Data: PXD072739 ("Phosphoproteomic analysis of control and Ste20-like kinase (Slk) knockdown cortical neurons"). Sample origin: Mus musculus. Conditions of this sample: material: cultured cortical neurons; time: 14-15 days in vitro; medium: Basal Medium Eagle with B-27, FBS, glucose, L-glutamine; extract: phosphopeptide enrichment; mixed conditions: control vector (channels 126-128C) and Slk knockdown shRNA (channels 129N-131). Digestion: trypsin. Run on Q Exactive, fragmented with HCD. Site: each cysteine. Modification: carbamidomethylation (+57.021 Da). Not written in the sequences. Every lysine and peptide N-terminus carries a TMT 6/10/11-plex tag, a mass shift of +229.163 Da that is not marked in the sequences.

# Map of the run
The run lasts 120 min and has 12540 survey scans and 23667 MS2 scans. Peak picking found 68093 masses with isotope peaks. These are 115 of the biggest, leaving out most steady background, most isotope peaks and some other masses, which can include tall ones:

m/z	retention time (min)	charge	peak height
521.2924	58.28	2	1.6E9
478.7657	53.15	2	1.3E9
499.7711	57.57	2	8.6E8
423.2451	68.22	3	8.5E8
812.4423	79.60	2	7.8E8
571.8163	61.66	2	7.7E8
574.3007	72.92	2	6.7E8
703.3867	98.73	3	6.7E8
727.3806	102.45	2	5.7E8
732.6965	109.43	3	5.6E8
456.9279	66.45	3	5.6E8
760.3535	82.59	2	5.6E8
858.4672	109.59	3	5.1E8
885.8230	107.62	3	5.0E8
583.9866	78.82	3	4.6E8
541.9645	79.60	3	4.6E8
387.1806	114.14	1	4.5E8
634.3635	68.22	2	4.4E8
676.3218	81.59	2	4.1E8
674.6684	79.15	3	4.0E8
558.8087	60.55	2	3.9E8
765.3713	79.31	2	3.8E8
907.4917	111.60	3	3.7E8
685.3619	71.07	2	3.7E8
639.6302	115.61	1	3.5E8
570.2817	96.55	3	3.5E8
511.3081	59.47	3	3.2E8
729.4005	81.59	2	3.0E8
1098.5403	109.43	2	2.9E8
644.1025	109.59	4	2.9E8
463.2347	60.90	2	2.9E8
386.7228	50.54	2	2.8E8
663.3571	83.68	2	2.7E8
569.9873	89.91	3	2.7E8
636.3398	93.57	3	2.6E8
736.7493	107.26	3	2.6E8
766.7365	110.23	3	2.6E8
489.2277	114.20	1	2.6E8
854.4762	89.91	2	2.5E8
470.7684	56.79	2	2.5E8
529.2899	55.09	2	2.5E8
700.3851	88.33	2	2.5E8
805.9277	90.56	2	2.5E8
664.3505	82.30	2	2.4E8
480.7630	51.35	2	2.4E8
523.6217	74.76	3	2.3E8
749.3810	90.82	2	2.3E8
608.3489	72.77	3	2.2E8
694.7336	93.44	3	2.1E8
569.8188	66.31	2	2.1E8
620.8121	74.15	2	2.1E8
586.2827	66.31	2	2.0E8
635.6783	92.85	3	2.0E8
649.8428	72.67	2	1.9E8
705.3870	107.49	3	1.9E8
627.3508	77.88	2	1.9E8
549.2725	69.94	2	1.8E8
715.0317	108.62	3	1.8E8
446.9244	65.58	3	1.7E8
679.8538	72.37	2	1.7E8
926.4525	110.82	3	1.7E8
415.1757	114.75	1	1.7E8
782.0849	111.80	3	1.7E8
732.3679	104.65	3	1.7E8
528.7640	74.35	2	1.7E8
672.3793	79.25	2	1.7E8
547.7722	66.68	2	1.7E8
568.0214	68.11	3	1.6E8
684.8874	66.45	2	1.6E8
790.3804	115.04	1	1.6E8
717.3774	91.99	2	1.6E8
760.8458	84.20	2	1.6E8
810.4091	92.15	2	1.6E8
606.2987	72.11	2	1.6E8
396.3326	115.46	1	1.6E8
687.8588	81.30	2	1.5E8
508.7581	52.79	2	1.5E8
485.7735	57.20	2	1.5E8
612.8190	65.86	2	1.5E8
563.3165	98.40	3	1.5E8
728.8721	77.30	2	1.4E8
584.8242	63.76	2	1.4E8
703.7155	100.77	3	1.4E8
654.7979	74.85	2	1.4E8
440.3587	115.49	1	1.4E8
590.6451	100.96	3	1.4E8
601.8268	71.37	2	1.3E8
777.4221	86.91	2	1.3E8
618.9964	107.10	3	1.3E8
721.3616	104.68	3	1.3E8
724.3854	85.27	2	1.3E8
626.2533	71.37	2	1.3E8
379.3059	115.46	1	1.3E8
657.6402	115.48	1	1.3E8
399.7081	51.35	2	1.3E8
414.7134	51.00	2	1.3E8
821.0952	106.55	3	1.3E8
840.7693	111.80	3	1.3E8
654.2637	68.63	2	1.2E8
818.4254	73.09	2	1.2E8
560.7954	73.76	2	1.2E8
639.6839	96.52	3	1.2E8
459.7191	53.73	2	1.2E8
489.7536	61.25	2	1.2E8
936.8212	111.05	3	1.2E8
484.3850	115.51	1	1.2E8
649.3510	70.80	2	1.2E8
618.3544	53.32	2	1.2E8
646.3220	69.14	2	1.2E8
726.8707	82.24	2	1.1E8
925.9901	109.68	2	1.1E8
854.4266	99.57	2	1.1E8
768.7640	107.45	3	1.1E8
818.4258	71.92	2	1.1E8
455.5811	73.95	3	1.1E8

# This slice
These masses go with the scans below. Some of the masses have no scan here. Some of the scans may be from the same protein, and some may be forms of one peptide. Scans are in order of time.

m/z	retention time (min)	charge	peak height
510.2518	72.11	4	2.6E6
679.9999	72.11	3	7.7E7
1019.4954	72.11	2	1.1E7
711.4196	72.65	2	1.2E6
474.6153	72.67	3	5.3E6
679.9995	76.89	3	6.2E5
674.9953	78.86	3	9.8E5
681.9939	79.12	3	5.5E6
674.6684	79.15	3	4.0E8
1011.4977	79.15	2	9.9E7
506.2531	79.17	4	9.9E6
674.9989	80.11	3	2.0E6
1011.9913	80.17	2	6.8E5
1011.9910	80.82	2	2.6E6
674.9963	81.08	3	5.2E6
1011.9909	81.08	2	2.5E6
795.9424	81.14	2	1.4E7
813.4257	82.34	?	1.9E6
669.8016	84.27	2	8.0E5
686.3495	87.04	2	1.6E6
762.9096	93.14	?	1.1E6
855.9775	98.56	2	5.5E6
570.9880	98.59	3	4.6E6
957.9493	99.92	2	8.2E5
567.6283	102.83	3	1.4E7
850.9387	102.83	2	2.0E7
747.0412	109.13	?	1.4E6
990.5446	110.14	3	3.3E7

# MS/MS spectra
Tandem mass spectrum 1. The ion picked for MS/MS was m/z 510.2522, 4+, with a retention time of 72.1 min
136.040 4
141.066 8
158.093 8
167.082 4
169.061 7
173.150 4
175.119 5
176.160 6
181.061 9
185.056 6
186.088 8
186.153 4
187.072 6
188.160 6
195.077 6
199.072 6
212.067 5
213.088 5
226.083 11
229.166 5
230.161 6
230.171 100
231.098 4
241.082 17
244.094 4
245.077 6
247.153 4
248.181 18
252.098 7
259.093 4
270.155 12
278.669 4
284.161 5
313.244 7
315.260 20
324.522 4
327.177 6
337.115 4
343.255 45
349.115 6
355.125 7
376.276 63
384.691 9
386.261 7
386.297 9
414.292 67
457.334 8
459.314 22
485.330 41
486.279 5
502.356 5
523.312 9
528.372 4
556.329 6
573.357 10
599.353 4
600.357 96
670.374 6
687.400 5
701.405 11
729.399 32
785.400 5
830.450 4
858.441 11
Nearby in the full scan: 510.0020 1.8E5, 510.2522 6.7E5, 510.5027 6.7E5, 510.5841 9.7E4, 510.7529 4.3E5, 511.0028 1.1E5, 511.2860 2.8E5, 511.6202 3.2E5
Likeliest peptide: LAADEEENADNNM[Oxidation]K
Certainty: 0.99
Also possible: -
Ions assigned: internal NA-CO at 158.093, internal NA at 186.088, internal AD at 187.072, internal EN-H2O at 226.083, intact tag at 230.171, internal EE-CO at 231.098, internal EE-H2O at 241.082, internal EN at 244.094, internal DE at 245.077, internal EE at 259.093, a1 at 315.260, b1 at 343.255, y1 at 376.276, a2 at 386.297, b2 at 414.292, a3 at 457.334, y2-CH4SO at 459.314, b3 at 485.330, y2 at 523.312, y3-CH4SO at 573.357, b4 at 600.357, y4-CH4SO at 687.400, a5 at 701.405, b5 at 729.399, a6 at 830.450, b6 at 858.441

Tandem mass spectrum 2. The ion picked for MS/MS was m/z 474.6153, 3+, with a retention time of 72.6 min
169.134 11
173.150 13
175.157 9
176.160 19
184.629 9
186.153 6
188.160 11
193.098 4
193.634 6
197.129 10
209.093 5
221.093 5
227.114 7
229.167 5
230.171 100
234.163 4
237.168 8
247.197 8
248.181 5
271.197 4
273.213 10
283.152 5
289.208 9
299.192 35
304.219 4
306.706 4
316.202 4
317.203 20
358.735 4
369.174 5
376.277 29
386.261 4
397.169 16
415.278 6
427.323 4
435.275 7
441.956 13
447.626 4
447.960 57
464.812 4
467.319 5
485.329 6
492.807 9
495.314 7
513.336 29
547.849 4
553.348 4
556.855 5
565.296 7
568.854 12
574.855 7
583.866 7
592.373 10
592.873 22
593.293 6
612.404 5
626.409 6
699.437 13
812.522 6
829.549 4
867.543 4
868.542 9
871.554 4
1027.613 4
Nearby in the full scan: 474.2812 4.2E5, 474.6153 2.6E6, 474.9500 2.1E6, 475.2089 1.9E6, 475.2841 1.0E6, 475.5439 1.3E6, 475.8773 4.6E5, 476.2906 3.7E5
Likeliest peptide: S[Phospho]PVISRPK
Certainty: 0.99
Also possible: -
Ions assigned: intact tag at 230.171, y2 2+ at 237.168, y3-NH3 2+ at 306.706, y4 2+ at 358.735, a1 at 369.174, y1 at 376.277, b1 at 397.169, y5 2+ at 415.278, precursor-H3PO4 3+ at 441.956, y6 2+ at 464.812, b3-H3PO4 at 495.314, y7 2+ at 513.336, internal PVISR at 553.348, a3 at 565.296, b3 at 593.293, y3-NH3 at 612.404, y4-NH3 at 699.437, y5-NH3 at 812.522, y5 at 829.549

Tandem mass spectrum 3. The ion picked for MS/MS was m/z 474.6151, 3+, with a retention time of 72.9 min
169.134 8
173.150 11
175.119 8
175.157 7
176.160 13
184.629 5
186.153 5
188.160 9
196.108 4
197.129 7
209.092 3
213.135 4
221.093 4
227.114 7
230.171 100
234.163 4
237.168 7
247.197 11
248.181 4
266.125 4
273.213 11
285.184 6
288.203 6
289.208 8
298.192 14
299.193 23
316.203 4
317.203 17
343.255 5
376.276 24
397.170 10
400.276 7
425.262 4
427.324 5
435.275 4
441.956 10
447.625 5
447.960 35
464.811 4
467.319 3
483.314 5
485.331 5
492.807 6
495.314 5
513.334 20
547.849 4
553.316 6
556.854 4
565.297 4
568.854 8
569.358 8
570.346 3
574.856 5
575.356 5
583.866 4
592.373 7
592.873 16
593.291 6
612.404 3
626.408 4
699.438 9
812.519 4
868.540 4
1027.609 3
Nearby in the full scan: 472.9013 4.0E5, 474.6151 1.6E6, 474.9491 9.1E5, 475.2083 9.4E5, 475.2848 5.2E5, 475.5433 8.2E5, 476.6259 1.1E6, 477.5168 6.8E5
Same precursor as scan 2 and at about the same time. The peaks in common include that scan's b1, b3, y1, y2 2+, y6 2+ and y7 2+.
Likeliest peptide: S[Phospho]PVISRPK
Certainty: 0.99
Also possible: -
Ions assigned: intact tag at 230.171, y2 2+ at 237.168, y1 at 376.276, b1 at 397.170, precursor-H3PO4 3+ at 441.956, y6 2+ at 464.811, b3-H3PO4 at 495.314, y7 2+ at 513.334, a3 at 565.297, b3 at 593.291, y3-NH3 at 612.404, y4-NH3 at 699.438, y5-NH3 at 812.519

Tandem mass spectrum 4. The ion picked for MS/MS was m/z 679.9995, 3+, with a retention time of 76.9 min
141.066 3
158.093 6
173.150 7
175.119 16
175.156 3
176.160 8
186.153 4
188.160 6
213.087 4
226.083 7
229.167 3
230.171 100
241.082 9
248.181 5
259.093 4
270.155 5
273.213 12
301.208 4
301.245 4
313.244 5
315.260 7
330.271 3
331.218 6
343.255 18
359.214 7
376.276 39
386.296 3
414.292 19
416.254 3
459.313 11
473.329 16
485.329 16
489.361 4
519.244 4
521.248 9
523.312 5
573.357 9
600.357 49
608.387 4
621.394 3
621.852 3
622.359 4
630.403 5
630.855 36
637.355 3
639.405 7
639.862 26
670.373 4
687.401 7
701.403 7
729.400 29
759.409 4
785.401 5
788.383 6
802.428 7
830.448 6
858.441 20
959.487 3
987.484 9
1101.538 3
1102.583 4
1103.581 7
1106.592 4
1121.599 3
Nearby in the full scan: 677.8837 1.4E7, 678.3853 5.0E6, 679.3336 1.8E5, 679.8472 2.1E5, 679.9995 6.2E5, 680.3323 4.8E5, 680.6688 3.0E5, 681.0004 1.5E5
The same neutral mass as scan 1, in a different charge state, but 5 min later. Recurring here: that scan's b1, b2, b3, b4, b5, b6, y1 and y2.
Likeliest peptide: LAADEEENADNNM[Oxidation]K
Certainty: 0.99
Also possible: -
Ions assigned: intact tag at 230.171, a1 at 315.260, b1 at 343.255, y1 at 376.276, a2 at 386.296, b2 at 414.292, y2-CH4SO at 459.313, b3 at 485.329, y2 at 523.312, y3-CH4SO at 573.357, b4 at 600.357, y3 at 637.355, y4-CH4SO at 687.401, a5 at 701.403, b5 at 729.400, y5-CH4SO at 802.428, a6 at 830.448, b6 at 858.441, a7 at 959.487, b7 at 987.484, b8 at 1101.538

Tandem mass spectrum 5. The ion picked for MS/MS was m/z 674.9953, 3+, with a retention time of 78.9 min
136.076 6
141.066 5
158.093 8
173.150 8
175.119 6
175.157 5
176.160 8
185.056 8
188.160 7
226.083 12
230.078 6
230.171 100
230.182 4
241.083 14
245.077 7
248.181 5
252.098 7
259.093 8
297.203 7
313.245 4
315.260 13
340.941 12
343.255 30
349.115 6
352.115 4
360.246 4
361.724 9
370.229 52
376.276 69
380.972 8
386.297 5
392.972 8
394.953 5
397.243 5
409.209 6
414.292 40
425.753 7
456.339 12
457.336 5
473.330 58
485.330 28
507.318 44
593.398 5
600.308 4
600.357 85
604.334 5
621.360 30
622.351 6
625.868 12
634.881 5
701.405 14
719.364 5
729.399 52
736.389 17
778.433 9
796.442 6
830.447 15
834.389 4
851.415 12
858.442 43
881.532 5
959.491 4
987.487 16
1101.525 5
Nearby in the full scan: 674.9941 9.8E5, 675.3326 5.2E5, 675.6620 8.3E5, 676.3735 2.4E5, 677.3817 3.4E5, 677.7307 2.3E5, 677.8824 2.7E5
Compared with scan 4, the neutral mass is about 15.01 Da lighter. Recurring here: scan 4's b2, b3, b4, b5, b6, b7, b8 and y1.
Likeliest peptide: LAADEEENADN[Deamidated]NMK
Certainty: 0.80
Also possible: LAADEEENADNN[Deamidated]MK (prob. 0.20)
The fragments leave the site open.
Ions assigned, assuming the first: internal N[Deamidated]N at 230.078, intact tag at 230.171, internal EE-H2O at 241.083, internal DE at 245.077, internal EE at 259.093, a1 at 315.260, b1 at 343.255, y1 at 376.276, a2 at 386.297, b2 at 414.292, a3 at 457.336, b3 at 485.330, y2 at 507.318, b4 at 600.357, y3-NH3 at 604.334, y3 at 621.360, a5 at 701.405, y4-NH3 at 719.364, b5 at 729.399, y4 at 736.389, a6 at 830.447, y5-NH3 at 834.389, y5 at 851.415, b6 at 858.442, a7 at 959.491, b7 at 987.487, b8 at 1101.525

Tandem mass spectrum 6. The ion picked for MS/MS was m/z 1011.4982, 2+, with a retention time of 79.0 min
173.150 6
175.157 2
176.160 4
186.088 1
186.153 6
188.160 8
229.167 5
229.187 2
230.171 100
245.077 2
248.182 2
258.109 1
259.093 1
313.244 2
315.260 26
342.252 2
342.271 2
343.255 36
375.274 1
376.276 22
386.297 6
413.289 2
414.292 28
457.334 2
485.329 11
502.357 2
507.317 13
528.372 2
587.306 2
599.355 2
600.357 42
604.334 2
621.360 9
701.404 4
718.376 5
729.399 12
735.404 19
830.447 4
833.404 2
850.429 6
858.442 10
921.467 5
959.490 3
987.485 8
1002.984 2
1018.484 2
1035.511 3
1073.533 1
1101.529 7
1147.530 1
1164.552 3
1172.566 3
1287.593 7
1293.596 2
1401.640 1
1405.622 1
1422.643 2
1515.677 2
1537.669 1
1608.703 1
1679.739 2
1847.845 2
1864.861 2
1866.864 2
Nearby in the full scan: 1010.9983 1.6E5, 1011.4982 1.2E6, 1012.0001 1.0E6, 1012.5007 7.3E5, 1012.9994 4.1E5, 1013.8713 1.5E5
Relative to scan 4, this peptide measures about 15.99 Da lighter. Shared peaks include scan 4's b2, b3, b4, b5, b6, b7, b8 and y1. Shifted by that mass: scan 4's y2 to 507.317, y3 to 621.360.
Likeliest peptide: LAADEEENADNNMK
Certainty: 0.99
Also possible: -
Ions assigned: internal NA at 186.088, intact tag at 230.171, internal DE at 245.077, internal AAD at 258.109, internal EE at 259.093, a1 at 315.260, b1 at 343.255, y1 at 376.276, a2 at 386.297, b2 at 414.292, a3 at 457.334, b3 at 485.329, y2 at 507.317, b4 at 600.357, y3-NH3 at 604.334, y3 at 621.360, a5 at 701.404, y4-NH3 at 718.376, b5 at 729.399, y4 at 735.404, a6 at 830.447, y5-NH3 at 833.404, y5 at 850.429, b6 at 858.442, y6 at 921.467, a7 at 959.490, b7 at 987.485, precursor-NH3 2+ at 1002.984, y7-NH3 at 1018.484, y7 at 1035.511, a8 at 1073.533, b8 at 1101.529, y8-NH3 at 1147.530, y8 at 1164.552, b9 at 1172.566, b10 at 1287.593, y9 at 1293.596, b11 at 1401.640, y10-NH3 at 1405.622, y10 at 1422.643, b12 at 1515.677, y11 at 1537.669, y12 at 1608.703, y13 at 1679.739

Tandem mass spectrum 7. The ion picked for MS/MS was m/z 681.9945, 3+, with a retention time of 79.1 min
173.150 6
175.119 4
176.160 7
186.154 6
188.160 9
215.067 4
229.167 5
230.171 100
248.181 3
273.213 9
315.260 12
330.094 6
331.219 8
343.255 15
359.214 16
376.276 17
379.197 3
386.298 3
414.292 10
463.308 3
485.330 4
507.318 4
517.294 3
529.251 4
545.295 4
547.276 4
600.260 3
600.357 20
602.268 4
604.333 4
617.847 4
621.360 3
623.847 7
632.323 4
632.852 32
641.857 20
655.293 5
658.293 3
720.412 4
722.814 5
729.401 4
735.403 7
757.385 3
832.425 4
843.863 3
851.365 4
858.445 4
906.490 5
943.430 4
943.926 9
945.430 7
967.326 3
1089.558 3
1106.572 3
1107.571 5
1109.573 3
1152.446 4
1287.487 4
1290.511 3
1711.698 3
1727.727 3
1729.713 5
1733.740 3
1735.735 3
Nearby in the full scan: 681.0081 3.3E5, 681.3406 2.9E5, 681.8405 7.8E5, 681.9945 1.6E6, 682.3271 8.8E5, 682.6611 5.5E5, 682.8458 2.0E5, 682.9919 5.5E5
Compared with scan 6, the neutral mass is about 21.98 Da heavier. Shared peaks include that scan's b3, b4, b5, b6, y1, y2, y3 and y4.
Likeliest peptide: LAADEEENADNNMK and a sodium ion in place of a proton (+21.982 Da), position not fixed by the fragments
Certainty: 0.90
Also possible: -
Ions assigned: intact tag at 230.171, a1 at 315.260, b1 at 343.255, y1 at 376.276, a2 at 386.298, b2 at 414.292, b3 at 485.330, y2 at 507.318, y7 2+ at 529.251, b4 at 600.357, y3-NH3 at 604.333, y3 at 621.360, y9 2+ at 658.293, y10 2+ at 722.814, b5 at 729.401, y4 at 735.403, y13 2+ at 851.365, b6 at 858.445

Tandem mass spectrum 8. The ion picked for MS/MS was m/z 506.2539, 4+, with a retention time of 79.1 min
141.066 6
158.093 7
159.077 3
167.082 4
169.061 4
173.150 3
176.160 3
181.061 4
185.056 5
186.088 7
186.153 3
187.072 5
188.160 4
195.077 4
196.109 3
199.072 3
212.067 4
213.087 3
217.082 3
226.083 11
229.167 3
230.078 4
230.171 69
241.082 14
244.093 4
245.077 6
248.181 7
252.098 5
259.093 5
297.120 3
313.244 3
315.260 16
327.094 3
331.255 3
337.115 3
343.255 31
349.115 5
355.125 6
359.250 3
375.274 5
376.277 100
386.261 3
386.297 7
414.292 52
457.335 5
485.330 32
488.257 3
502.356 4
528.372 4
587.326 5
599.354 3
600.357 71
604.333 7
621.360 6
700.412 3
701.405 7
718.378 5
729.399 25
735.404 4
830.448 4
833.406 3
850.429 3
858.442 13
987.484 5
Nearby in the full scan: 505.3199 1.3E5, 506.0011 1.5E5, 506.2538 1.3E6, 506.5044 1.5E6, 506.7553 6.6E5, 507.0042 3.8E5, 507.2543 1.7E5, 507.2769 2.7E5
Same neutral mass as scan 6, at another charge and at about the same time. Shared peaks include that scan's b4, b5, b6, b7, y1, y3, y4 and y5.
Likeliest peptide: LAADEEENADNNMK
Certainty: 0.99
Also possible: -
Ions assigned: internal NA-CO at 158.093, internal AD-CO at 159.077, internal NA at 186.088, internal AD at 187.072, internal DE-CO at 217.082, internal EN-H2O at 226.083, internal DN at 230.078, intact tag at 230.171, internal EE-H2O at 241.082, internal EN at 244.093, internal DE at 245.077, internal EE at 259.093, a1 at 315.260, b1 at 343.255, y1-NH3 at 359.250, y1 at 376.277, a2 at 386.297, b2 at 414.292, a3 at 457.335, b3 at 485.330, b4 at 600.357, y3-NH3 at 604.333, y3 at 621.360, a5 at 701.405, y4-NH3 at 718.378, b5 at 729.399, y4 at 735.404, a6 at 830.448, y5-NH3 at 833.406, y5 at 850.429, b6 at 858.442, b7 at 987.484

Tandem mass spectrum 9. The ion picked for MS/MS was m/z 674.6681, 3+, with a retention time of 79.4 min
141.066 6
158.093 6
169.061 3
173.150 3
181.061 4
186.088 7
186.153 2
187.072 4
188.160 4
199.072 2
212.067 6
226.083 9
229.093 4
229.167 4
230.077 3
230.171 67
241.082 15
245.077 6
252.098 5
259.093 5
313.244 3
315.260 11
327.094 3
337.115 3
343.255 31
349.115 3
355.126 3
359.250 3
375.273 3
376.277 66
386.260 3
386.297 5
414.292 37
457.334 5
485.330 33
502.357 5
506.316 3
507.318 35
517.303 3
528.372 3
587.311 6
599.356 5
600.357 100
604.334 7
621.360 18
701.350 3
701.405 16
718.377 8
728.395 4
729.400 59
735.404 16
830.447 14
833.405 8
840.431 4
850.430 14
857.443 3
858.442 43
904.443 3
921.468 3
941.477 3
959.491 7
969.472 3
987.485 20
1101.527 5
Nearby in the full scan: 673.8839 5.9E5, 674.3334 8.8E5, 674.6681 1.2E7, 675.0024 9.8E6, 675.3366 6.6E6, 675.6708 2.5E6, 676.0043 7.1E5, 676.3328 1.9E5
Same neutral mass as scan 6, at another charge and at about the same time. Recurring here: that scan's b7, b8, y1, y2, y3, y4, y5 and y6.
Likeliest peptide: LAADEEENADNNMK
Certainty: 0.99
Also possible: -
Ions assigned: internal NA-CO at 158.093, internal NA at 186.088, internal AD at 187.072, internal NN at 229.093, internal DN at 230.077, intact tag at 230.171, internal EE-H2O at 241.082, internal DE at 245.077, internal EE at 259.093, a1 at 315.260, b1 at 343.255, y1-NH3 at 359.250, y1 at 376.277, a2 at 386.297, b2 at 414.292, a3 at 457.334, b3 at 485.330, y2 at 507.318, b4 at 600.357, y3-NH3 at 604.334, y3 at 621.360, a5 at 701.405, y4-NH3 at 718.377, b5 at 729.400, y4 at 735.404, a6 at 830.447, y5-NH3 at 833.405, b6-H2O at 840.431, y5 at 850.430, b6 at 858.442, y6-NH3 at 904.443, y6 at 921.468, a7 at 959.491, b7-H2O at 969.472, b7 at 987.485, b8 at 1101.527

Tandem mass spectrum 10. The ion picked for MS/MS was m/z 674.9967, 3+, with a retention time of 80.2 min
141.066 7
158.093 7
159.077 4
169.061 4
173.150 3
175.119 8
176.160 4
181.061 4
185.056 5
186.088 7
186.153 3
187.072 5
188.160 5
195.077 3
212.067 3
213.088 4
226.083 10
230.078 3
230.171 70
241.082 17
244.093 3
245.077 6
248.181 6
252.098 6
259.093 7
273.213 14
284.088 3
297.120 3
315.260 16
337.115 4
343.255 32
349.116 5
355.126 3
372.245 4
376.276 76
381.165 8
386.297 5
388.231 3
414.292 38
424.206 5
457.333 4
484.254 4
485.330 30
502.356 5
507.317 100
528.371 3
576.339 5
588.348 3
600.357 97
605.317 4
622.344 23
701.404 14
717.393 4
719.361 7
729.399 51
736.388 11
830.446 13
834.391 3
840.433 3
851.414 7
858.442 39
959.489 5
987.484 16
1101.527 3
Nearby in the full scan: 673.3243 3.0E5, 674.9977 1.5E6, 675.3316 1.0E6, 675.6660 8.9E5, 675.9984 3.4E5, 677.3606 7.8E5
Relative to scan 8, this peptide measures about 0.98 Da heavier. Recurring here: that scan's b1, b2, b3, b4, b5, b6, b7 and y1. Moved by the same mass: scan 8's y3 to 622.344, y4 to 736.388, y5 to 851.414.
Likeliest peptide: LAADEEENADNN[Deamidated]MK
Certainty: 0.99
Also possible: -
Ions assigned: internal NA-CO at 158.093, internal AD-CO at 159.077, internal NA at 186.088, internal AD at 187.072, internal EN-H2O at 226.083, internal DN at 230.078, intact tag at 230.171, internal EE-H2O at 241.082, internal EN at 244.093, internal DE at 245.077, internal EE at 259.093, a1 at 315.260, b1 at 343.255, y1 at 376.276, a2 at 386.297, b2 at 414.292, a3 at 457.333, b3 at 485.330, y2 at 507.317, b4 at 600.357, y3-NH3 at 605.317, y3 at 622.344, a5 at 701.404, y4-NH3 at 719.361, b5 at 729.399, y4 at 736.388, a6 at 830.446, y5-NH3 at 834.391, b6-H2O at 840.433, y5 at 851.414, b6 at 858.442, a7 at 959.489, b7 at 987.484, b8 at 1101.527

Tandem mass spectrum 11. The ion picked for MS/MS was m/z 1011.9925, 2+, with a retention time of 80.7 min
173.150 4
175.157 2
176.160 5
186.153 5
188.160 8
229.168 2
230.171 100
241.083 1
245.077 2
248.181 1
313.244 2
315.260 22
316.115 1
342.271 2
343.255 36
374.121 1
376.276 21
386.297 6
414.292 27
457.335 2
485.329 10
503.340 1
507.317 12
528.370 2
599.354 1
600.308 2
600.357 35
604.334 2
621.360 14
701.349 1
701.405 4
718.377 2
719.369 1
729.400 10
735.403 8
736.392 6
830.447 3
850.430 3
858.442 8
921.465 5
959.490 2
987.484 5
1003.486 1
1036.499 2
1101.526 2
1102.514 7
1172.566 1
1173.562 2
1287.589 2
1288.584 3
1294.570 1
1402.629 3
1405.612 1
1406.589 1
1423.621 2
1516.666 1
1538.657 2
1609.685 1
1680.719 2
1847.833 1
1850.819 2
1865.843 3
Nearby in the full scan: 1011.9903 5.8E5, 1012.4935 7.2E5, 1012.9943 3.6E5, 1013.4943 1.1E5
The same neutral mass as scan 10, in a different charge state. A modification may sit on another residue here, which would move the fragments between the two sites. Shared peaks include scan 10's b2, b3, b4, b5, b6, b7, y1 and y2.
Likeliest peptide: LAADEEEN[Deamidated]ADNNMK
Certainty: 0.98
Also possible: -
Ions assigned: intact tag at 230.171, internal DE at 245.077, a1 at 315.260, internal ADE at 316.115, b1 at 343.255, internal DEE at 374.121, y1 at 376.276, a2 at 386.297, b2 at 414.292, a3 at 457.335, b3 at 485.329, y2 at 507.317, b4 at 600.357, y3-NH3 at 604.334, y3 at 621.360, a5 at 701.405, y4-NH3 at 718.377, b5 at 729.400, y4 at 735.403, a6 at 830.447, y5 at 850.430, b6 at 858.442, y6 at 921.465, a7 at 959.490, b7 at 987.484, precursor-NH3 2+ at 1003.486, y7 at 1036.499, b8 at 1102.514, b9 at 1173.562, b10 at 1288.584, y9 at 1294.570, b11 at 1402.629, y10-H2O at 1405.612, y10-NH3 at 1406.589, y10 at 1423.621, b12 at 1516.666, y11 at 1538.657, y12 at 1609.685, y13 at 1680.719

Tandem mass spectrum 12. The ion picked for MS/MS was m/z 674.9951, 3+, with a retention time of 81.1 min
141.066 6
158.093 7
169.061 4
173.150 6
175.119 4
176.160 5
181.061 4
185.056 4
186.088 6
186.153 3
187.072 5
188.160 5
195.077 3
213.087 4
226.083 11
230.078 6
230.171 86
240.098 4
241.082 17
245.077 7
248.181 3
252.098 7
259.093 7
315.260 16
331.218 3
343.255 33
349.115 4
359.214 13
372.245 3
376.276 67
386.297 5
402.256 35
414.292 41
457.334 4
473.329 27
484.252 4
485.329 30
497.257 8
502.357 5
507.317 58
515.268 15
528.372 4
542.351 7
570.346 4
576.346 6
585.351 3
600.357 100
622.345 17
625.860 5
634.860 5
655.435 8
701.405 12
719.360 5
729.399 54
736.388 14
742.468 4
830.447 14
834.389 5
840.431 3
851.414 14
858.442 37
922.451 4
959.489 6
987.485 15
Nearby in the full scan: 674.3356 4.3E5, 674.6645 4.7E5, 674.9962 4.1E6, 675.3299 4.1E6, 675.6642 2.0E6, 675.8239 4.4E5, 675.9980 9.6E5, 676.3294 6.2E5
The same precursor as scan 10. The peaks in common include that scan's b5, b6, b7, y1, y2, y3, y4 and y5.
Likeliest peptide: LAADEEENADNN[Deamidated]MK
Certainty: 0.99
Also possible: -
Ions assigned: internal NA-CO at 158.093, internal NA at 186.088, internal AD at 187.072, internal DN at 230.078, intact tag at 230.171, internal EE-H2O at 241.082, internal DE at 245.077, internal EE at 259.093, a1 at 315.260, b1 at 343.255, y1 at 376.276, a2 at 386.297, b2 at 414.292, a3 at 457.334, b3 at 485.329, y2 at 507.317, b4 at 600.357, y3 at 622.345, a5 at 701.405, y4-NH3 at 719.360, b5 at 729.399, y4 at 736.388, a6 at 830.447, y5-NH3 at 834.389, b6-H2O at 840.431, y5 at 851.414, b6 at 858.442, y6 at 922.451, a7 at 959.489, b7 at 987.485

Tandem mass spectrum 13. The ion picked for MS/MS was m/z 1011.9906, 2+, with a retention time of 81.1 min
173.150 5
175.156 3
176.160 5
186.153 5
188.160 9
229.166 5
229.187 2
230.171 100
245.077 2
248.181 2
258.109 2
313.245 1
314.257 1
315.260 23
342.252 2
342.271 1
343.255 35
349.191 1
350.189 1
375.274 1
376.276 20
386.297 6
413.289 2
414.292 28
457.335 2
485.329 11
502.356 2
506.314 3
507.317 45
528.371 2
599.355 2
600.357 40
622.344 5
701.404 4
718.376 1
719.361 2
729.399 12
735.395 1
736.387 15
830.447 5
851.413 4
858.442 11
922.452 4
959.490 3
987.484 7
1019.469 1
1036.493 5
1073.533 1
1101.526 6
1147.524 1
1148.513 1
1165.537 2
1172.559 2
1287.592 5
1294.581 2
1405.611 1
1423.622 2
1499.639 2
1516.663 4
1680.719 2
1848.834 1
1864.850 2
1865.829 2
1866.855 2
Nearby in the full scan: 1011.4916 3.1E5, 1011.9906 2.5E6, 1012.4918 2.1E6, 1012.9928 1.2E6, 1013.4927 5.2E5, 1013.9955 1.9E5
The same neutral mass as scan 10, in a different charge state. Shared peaks include that scan's b6, b7, b8, y1, y2, y3, y4 and y5.
Likeliest peptide: LAADEEENADNN[Deamidated]MK
Certainty: 0.99
Also possible: -
Ions assigned: intact tag at 230.171, internal DE at 245.077, internal AAD at 258.109, a1 at 315.260, b1 at 343.255, y1 at 376.276, a2 at 386.297, b2 at 414.292, a3 at 457.335, b3 at 485.329, y2 at 507.317, b4 at 600.357, y3 at 622.344, a5 at 701.404, y4-H2O at 718.376, y4-NH3 at 719.361, b5 at 729.399, y4 at 736.387, a6 at 830.447, y5 at 851.413, b6 at 858.442, y6 at 922.452, a7 at 959.490, b7 at 987.484, y7-NH3 at 1019.469, y7 at 1036.493, a8 at 1073.533, b8 at 1101.526, y8-H2O at 1147.524, y8-NH3 at 1148.513, y8 at 1165.537, b9 at 1172.559, b10 at 1287.592, y9 at 1294.581, y10-H2O at 1405.611, y10 at 1423.622, b12-NH3 at 1499.639, b12 at 1516.663, y13 at 1680.719

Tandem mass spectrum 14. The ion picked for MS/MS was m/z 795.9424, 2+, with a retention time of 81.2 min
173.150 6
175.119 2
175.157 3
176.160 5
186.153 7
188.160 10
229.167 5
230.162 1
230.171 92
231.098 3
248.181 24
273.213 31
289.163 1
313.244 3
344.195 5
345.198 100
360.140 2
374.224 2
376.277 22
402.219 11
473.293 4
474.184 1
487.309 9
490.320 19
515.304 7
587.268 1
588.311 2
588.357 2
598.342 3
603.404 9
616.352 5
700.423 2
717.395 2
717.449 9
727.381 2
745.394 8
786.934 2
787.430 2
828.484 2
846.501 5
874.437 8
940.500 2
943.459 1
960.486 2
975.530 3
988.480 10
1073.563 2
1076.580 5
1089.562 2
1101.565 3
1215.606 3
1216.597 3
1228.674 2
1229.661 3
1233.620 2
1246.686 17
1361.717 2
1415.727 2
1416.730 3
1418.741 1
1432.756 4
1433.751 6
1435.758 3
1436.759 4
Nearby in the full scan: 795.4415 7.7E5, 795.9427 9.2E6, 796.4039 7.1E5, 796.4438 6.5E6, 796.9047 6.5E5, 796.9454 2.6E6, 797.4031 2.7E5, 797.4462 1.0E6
Likeliest peptide: DVVDSENINK
Certainty: 0.65
Also possible: DVVDESNINK (prob. 0.10); something unlisted (prob. 0.25)
These differ by one swap of neighbours.
Ions assigned, assuming the first: intact tag at 230.171, b1 at 345.198, y1 at 376.277, y2-NH3 at 473.293, y2 at 490.320, y3 at 603.404, y4-NH3 at 700.423, a5 at 717.395, y4 at 717.449, b5-H2O at 727.381, b5 at 745.394, precursor-H2O 2+ at 786.934, precursor-NH3 2+ at 787.430, y5-H2O at 828.484, b6 at 874.437, a7 at 960.486, b7 at 988.480, a8 at 1073.563, b8 at 1101.565, b9 at 1215.606, y9-H2O at 1228.674, y9-NH3 at 1229.661, y9 at 1246.686

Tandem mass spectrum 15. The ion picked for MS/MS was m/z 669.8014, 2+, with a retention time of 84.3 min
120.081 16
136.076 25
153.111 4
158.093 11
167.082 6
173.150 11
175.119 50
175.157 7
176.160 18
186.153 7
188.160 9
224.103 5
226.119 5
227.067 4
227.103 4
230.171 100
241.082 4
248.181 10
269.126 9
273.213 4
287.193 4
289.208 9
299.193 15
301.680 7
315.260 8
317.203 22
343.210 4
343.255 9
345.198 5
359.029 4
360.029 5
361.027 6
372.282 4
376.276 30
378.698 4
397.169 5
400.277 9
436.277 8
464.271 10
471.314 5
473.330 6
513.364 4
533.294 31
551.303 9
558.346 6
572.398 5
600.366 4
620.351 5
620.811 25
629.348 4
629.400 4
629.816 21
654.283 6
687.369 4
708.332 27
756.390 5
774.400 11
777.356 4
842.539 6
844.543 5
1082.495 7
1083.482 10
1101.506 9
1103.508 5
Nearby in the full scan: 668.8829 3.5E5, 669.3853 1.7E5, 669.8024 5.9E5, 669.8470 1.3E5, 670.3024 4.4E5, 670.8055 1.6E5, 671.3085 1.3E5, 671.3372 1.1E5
Likeliest peptide: SFS[Phospho]PGSYER
Certainty: 0.99
Also possible: -
Ions assigned: immonium F at 120.081, immonium Y at 136.076, y1-NH3 at 158.093, y1 at 175.119, intact tag at 230.171, a1 at 289.208, b1 at 317.203, a2 at 436.277, b2 at 464.271, b3-H3PO4 at 533.294, precursor-H3PO4 2+ at 620.811, b5-H3PO4 at 687.369, y6 at 708.332, b6-H3PO4 at 774.400, y7-H3PO4 at 777.356

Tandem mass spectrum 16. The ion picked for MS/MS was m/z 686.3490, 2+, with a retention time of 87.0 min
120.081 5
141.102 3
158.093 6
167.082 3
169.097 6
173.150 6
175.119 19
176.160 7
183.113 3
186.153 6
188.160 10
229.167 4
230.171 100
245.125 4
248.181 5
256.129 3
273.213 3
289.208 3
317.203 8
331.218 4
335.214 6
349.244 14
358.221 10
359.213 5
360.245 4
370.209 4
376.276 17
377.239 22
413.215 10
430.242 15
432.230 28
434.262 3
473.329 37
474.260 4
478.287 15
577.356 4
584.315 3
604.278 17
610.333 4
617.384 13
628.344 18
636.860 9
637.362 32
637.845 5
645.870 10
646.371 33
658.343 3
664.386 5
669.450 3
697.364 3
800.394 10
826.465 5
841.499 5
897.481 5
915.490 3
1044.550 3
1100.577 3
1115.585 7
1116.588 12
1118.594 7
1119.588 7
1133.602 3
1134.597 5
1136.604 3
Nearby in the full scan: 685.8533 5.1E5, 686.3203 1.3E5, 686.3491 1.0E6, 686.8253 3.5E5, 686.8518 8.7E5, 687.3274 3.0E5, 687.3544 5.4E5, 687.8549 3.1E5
Likeliest peptide: FTVS[Phospho]PTPASR
Certainty: 0.90
Also possible: FTVSPT[Phospho]PASR (prob. 0.05)
The fragments leave the site open.
Ions assigned, assuming the first: immonium F at 120.081, y1-NH3 at 158.093, y1 at 175.119, intact tag at 230.171, y2-NH3 at 245.125, internal PAS at 256.129, a1 at 349.244, b1 at 377.239, y4-NH3 at 413.215, y4 at 430.242, b2 at 478.287, b3 at 577.356, y6-H2O at 610.333, y6 at 628.344, precursor-H3PO4 2+ at 637.362, y7-H3PO4 at 697.364, y9-H3PO4 at 897.481

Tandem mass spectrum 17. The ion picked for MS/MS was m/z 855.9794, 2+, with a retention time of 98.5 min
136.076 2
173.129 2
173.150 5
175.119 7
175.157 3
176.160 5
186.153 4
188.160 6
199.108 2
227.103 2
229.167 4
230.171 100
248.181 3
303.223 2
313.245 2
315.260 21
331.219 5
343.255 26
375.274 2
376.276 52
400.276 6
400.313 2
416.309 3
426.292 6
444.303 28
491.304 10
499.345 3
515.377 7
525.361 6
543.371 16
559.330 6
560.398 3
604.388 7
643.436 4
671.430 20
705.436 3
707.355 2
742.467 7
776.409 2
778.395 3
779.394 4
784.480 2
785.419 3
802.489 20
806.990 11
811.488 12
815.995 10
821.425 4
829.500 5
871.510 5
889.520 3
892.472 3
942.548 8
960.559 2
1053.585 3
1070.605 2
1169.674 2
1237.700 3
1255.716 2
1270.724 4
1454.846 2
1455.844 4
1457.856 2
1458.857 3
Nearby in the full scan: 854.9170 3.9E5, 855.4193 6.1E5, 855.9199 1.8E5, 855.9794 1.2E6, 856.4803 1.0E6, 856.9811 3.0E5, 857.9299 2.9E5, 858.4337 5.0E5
Likeliest peptide: ITVQAS[Phospho]PTLDK
Certainty: 0.99
Also possible: -
Ions assigned: internal PT at 199.108, intact tag at 230.171, a1 at 315.260, b1 at 343.255, y1 at 376.276, a2 at 416.309, b2-H2O at 426.292, b2 at 444.303, y2 at 491.304, a3 at 515.377, b3-H2O at 525.361, b3 at 543.371, y3 at 604.388, a4 at 643.436, b4 at 671.430, y4 at 705.436, b5 at 742.467, y5-H2O at 784.480, y5 at 802.489, precursor-H3PO4 2+ at 806.990, b6-H3PO4 at 811.488, y6-H3PO4 at 871.510, y7-H3PO4 at 942.548, y8-H3PO4 at 1070.605, y9-H3PO4 at 1169.674, b10-H3PO4 at 1237.700, y10-H3PO4 at 1270.724

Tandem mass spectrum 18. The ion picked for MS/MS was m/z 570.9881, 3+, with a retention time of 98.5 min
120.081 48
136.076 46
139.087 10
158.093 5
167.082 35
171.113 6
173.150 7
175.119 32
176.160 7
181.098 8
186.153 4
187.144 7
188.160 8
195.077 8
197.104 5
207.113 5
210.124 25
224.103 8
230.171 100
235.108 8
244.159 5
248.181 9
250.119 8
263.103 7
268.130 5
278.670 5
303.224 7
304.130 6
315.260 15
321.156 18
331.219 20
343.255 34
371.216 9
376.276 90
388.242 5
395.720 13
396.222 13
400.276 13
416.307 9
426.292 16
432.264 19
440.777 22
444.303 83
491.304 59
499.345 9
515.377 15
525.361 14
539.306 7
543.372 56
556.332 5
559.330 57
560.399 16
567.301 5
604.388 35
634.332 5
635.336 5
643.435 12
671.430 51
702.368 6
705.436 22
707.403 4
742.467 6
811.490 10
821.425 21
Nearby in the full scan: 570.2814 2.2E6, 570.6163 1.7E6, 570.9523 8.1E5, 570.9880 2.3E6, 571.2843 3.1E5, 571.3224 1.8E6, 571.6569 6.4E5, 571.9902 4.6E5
The same neutral mass as scan 17, at another charge and at about the same time. Shared peaks include that scan's b2, b3, b4, b5, y1, y2, y3 and y4.
Likeliest peptide: ITVQAS[Phospho]PTLDK
Certainty: 0.99
Also possible: -
Ions assigned: intact tag at 230.171, a1 at 315.260, b1 at 343.255, y1 at 376.276, a2 at 416.307, b2-H2O at 426.292, b2 at 444.303, y2 at 491.304, a3 at 515.377, b3-H2O at 525.361, b3 at 543.372, y3 at 604.388, y9 2+ at 634.332, a4 at 643.435, b4 at 671.430, y4 at 705.436, b5 at 742.467, b6-H3PO4 at 811.490

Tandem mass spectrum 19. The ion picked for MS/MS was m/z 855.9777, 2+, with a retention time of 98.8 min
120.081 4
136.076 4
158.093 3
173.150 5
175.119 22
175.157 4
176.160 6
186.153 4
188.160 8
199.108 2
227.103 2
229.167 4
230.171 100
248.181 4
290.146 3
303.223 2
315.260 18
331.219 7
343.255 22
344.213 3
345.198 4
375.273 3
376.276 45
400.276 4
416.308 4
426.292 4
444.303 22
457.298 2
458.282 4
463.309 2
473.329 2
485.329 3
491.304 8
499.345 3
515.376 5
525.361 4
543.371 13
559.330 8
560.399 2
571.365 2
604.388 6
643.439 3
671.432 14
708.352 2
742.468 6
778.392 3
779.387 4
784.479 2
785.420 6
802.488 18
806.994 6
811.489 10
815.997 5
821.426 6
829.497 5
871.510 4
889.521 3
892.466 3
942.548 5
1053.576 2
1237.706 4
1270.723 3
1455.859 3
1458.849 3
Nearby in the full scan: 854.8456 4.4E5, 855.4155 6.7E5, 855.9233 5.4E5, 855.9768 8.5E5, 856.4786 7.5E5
The same neutral mass as scan 18, in a different charge state and at about the same time. Shared peaks include scan 18's b1, b2, b3, b4, b5, y1, y2 and y3.
Likeliest peptide: ITVQAS[Phospho]PTLDK
Certainty: 0.98
Also possible: -
Ions assigned: internal PT at 199.108, intact tag at 230.171, a1 at 315.260, b1 at 343.255, y1 at 376.276, a2 at 416.308, b2-H2O at 426.292, b2 at 444.303, y2 at 491.304, a3 at 515.376, b3-H2O at 525.361, b3 at 543.371, y3 at 604.388, a4 at 643.439, b4 at 671.432, b5 at 742.468, y5-H2O at 784.479, y5 at 802.488, precursor-H3PO4 2+ at 806.994, b6-H3PO4 at 811.489, y6-H3PO4 at 871.510, y7-H3PO4 at 942.548, b10-H3PO4 at 1237.706, y10-H3PO4 at 1270.723

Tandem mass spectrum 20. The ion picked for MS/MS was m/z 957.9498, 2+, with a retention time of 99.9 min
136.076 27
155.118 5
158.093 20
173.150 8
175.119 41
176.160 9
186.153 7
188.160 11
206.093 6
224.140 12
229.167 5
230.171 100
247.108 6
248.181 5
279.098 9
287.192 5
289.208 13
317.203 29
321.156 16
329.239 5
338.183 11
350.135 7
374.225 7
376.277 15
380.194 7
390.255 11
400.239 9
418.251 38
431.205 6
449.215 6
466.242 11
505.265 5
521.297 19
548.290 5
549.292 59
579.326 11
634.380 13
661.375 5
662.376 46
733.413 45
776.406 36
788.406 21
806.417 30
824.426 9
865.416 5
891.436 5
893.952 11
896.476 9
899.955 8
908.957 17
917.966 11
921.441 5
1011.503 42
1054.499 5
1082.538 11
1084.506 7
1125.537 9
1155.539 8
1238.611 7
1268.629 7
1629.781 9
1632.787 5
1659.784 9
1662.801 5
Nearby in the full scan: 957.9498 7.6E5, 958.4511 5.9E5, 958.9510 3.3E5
Likeliest peptide: STMLAYDASS[Phospho]IQYR
Certainty: 0.55
Also possible: STMLAYDAS[Phospho]SIQYR (prob. 0.45)
The fragments leave the site open.
Ions assigned, assuming the first: immonium Y at 136.076, y1-NH3 at 158.093, y1 at 175.119, intact tag at 230.171, internal YD at 279.098, a1 at 289.208, b1 at 317.203, y2-NH3 at 321.156, y2 at 338.183, internal AYD at 350.135, a2 at 390.255, b2-H2O at 400.239, b2 at 418.251, y3-NH3 at 449.215, y3 at 466.242, a3 at 521.297, b3 at 549.292, y4 at 579.326, a4 at 634.380, b4 at 662.376, b5 at 733.413, y7-H3PO4 at 806.417, b6 at 896.476, precursor-H3PO4 2+ at 908.957, y8-H3PO4 at 921.441, b7 at 1011.503, b8 at 1082.538, y9-H3PO4 at 1084.506, y10-H3PO4 at 1155.539, y11-H3PO4 at 1268.629

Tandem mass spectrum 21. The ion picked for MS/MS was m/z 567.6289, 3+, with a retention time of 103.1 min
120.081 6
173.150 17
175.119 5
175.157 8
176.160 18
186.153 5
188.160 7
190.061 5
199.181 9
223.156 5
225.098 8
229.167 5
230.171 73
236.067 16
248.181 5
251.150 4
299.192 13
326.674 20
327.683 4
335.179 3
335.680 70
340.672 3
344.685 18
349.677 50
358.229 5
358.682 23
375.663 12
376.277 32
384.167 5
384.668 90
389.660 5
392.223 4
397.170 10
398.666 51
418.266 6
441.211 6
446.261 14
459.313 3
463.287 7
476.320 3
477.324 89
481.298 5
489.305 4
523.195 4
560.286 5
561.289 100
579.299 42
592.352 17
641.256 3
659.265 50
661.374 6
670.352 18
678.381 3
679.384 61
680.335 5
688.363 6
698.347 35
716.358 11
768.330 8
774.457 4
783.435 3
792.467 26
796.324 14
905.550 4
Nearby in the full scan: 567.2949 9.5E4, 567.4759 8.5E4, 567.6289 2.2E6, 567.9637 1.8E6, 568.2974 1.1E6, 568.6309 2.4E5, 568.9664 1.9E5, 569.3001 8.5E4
Likeliest peptide: S[Phospho]FDHLISDTK
Certainty: 0.99
Also possible: -
Ions assigned: immonium F at 120.081, internal HL-CO at 223.156, intact tag at 230.171, internal HL at 251.150, b4-H3PO4 2+ at 349.677, y1 at 376.277, b4-H2O 2+ at 389.660, b1 at 397.170, b4 2+ at 398.666, b2-H3PO4 at 446.261, y2-H2O at 459.313, y2 at 477.324, b3-H3PO4 at 561.289, y3 at 592.352, b3-H2O at 641.256, b3 at 659.265, y4-H2O at 661.374, y4 at 679.384, b4-H3PO4 at 698.347, a4 at 768.330, y5-H2O at 774.457, y5 at 792.467, b4 at 796.324, y6 at 905.550

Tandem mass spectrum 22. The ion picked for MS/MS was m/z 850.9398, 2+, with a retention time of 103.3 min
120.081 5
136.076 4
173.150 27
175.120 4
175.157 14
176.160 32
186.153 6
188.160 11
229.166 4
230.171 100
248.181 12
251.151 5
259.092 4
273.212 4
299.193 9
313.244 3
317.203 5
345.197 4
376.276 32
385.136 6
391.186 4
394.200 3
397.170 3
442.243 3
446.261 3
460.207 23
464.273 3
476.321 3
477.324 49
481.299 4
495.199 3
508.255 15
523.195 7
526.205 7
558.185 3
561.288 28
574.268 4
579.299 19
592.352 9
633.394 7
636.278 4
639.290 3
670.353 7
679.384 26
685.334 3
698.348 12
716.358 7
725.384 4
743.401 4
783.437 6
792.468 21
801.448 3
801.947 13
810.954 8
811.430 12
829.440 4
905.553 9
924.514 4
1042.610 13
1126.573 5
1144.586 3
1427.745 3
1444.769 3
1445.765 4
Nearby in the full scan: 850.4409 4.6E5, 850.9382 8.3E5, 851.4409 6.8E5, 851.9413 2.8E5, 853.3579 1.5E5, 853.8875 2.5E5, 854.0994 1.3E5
Same neutral mass as scan 21, in a different charge state and at about the same time. Recurring here: scan 21's b1, y1, y2, y3, y4, y5 and y6.
Likeliest peptide: S[Phospho]FDHLISDTK
Certainty: 0.99
Also possible: -
Ions assigned: immonium F at 120.081, intact tag at 230.171, y1 at 376.276, b1 at 397.170, b2-H3PO4 at 446.261, y2 at 477.324, b3-H3PO4 at 561.288, y3 at 592.352, y4 at 679.384, b4-H3PO4 at 698.348, y5 at 792.468, precursor-H3PO4 2+ at 801.947, b5-H3PO4 at 811.430, y6 at 905.553, b6-H3PO4 at 924.514, y7 at 1042.610, b8-H3PO4 at 1126.573

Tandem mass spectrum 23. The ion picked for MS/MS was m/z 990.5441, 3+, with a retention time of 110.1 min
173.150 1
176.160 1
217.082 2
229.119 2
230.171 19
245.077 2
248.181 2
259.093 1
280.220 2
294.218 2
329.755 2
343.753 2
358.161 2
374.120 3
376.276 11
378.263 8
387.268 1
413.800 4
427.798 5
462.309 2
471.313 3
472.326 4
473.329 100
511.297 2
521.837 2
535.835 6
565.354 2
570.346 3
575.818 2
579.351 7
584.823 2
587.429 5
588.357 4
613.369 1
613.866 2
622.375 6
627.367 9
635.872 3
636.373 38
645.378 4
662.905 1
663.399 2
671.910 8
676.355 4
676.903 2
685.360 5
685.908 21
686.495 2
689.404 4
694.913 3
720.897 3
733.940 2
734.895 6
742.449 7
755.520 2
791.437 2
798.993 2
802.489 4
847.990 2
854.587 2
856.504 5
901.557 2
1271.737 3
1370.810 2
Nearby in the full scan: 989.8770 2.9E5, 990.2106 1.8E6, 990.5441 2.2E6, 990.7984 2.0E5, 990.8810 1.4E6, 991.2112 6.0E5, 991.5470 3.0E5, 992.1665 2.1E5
Likeliest peptide: KVS[Phospho]VSESNVLLDEEVLTDPK at M+1
Certainty: 0.98
Also possible: -
Ions assigned: internal SE at 217.082, internal LD at 229.119, intact tag at 230.171, internal DE at 245.077, internal EE at 259.093, b1 2+ at 294.218, b2 2+ at 343.753, internal LDE at 358.161, internal DEE at 374.120, y1 at 376.276, b3-H3PO4 2+ at 378.263, b4-H3PO4 2+ at 427.798, b5-H3PO4 2+ at 471.313, y2 at 473.329, b5-H2O 2+ at 511.297, b6-H3PO4 2+ at 535.835, y3-H2O at 570.346, b6-H2O 2+ at 575.818, b7-H3PO4 2+ at 579.351, b6 2+ at 584.823, b1 at 587.429, y3 at 588.357, b8-H3PO4 2+ at 636.373, b8-H2O 2+ at 676.355, b8 2+ at 685.360, b9-H3PO4 2+ at 685.908, b2 at 686.495, y4 at 689.404, b9 2+ at 734.895, b10-H3PO4 2+ at 742.449, b3-H3PO4 at 755.520, b10 2+ at 791.437, b11-H3PO4 2+ at 798.993, y5 at 802.489, b4-H3PO4 at 854.587, b12-H3PO4 2+ at 856.504, y6 at 901.557, b8-H3PO4 at 1271.737, b9-H3PO4 at 1370.810

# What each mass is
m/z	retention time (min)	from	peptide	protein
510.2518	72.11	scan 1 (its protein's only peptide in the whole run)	LAADEEENADNNM[Oxidation]K	Tfrc (rests on one peptide)
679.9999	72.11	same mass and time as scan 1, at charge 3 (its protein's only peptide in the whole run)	LAADEEENADNNM[Oxidation]K	Tfrc (rests on one peptide)
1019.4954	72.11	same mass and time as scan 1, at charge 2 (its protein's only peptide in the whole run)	LAADEEENADNNM[Oxidation]K	Tfrc (rests on one peptide)
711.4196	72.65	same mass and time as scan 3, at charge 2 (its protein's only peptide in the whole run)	S[Phospho]PVISRPK	Enah (rests on one peptide)
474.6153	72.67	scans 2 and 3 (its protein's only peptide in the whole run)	S[Phospho]PVISRPK	Enah (rests on one peptide)
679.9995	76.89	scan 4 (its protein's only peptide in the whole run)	LAADEEENADNNM[Oxidation]K	Tfrc (rests on one peptide)
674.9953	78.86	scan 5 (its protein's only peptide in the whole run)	LAADEEENADN[Deamidated]NMK (site uncertain)	Tfrc (rests on one peptide)
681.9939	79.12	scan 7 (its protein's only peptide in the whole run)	LAADEEENADNNMK with a sodium ion in place of a proton (+21.982 Da); the site is not settled	Tfrc (rests on one peptide)
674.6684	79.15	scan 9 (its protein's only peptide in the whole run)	LAADEEENADNNMK	Tfrc (rests on one peptide)
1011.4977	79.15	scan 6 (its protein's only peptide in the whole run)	LAADEEENADNNMK	Tfrc (rests on one peptide)
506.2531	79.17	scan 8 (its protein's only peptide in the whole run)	LAADEEENADNNMK	Tfrc (rests on one peptide)
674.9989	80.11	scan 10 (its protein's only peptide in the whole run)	LAADEEENADNN[Deamidated]MK	Tfrc (rests on one peptide)
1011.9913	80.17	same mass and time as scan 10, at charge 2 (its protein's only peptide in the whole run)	LAADEEENADNN[Deamidated]MK	Tfrc (rests on one peptide)
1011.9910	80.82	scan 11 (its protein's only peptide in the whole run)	LAADEEEN[Deamidated]ADNNMK	Tfrc (rests on one peptide)
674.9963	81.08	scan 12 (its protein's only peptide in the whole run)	LAADEEENADNN[Deamidated]MK	Tfrc (rests on one peptide)
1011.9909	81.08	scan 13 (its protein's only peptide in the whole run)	LAADEEENADNN[Deamidated]MK	Tfrc (rests on one peptide)
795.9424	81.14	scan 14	DVVDSENINK (uncertain)	-
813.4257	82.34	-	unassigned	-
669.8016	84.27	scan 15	SFS[Phospho]PGSYER	Nf1
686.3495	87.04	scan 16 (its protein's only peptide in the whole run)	FTVS[Phospho]PTPASR (site uncertain)	Aatk (rests on one peptide)
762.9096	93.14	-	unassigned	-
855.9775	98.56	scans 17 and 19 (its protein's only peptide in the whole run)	ITVQAS[Phospho]PTLDK	Map3k10 (or a close relative) (rests on one peptide)
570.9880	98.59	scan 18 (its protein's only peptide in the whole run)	ITVQAS[Phospho]PTLDK	Map3k10 (or a close relative) (rests on one peptide)
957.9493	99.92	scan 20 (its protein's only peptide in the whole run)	STMLAYDASS[Phospho]IQYR (site uncertain)	Gabrb2 (rests on one peptide)
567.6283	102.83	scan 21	S[Phospho]FDHLISDTK	Nf1
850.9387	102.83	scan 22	S[Phospho]FDHLISDTK	Nf1
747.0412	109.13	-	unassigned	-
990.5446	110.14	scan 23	KVS[Phospho]VSESNVLLDEEVLTDPK at M+1	Nf1

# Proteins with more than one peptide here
- Scans 15, 21, 22 and 23: 3 peptides of Neurofibromin (Nf1, Q04690). These scans cover residues 2188-2196, 2545-2554 and 2597-2616 of its 2841 residues.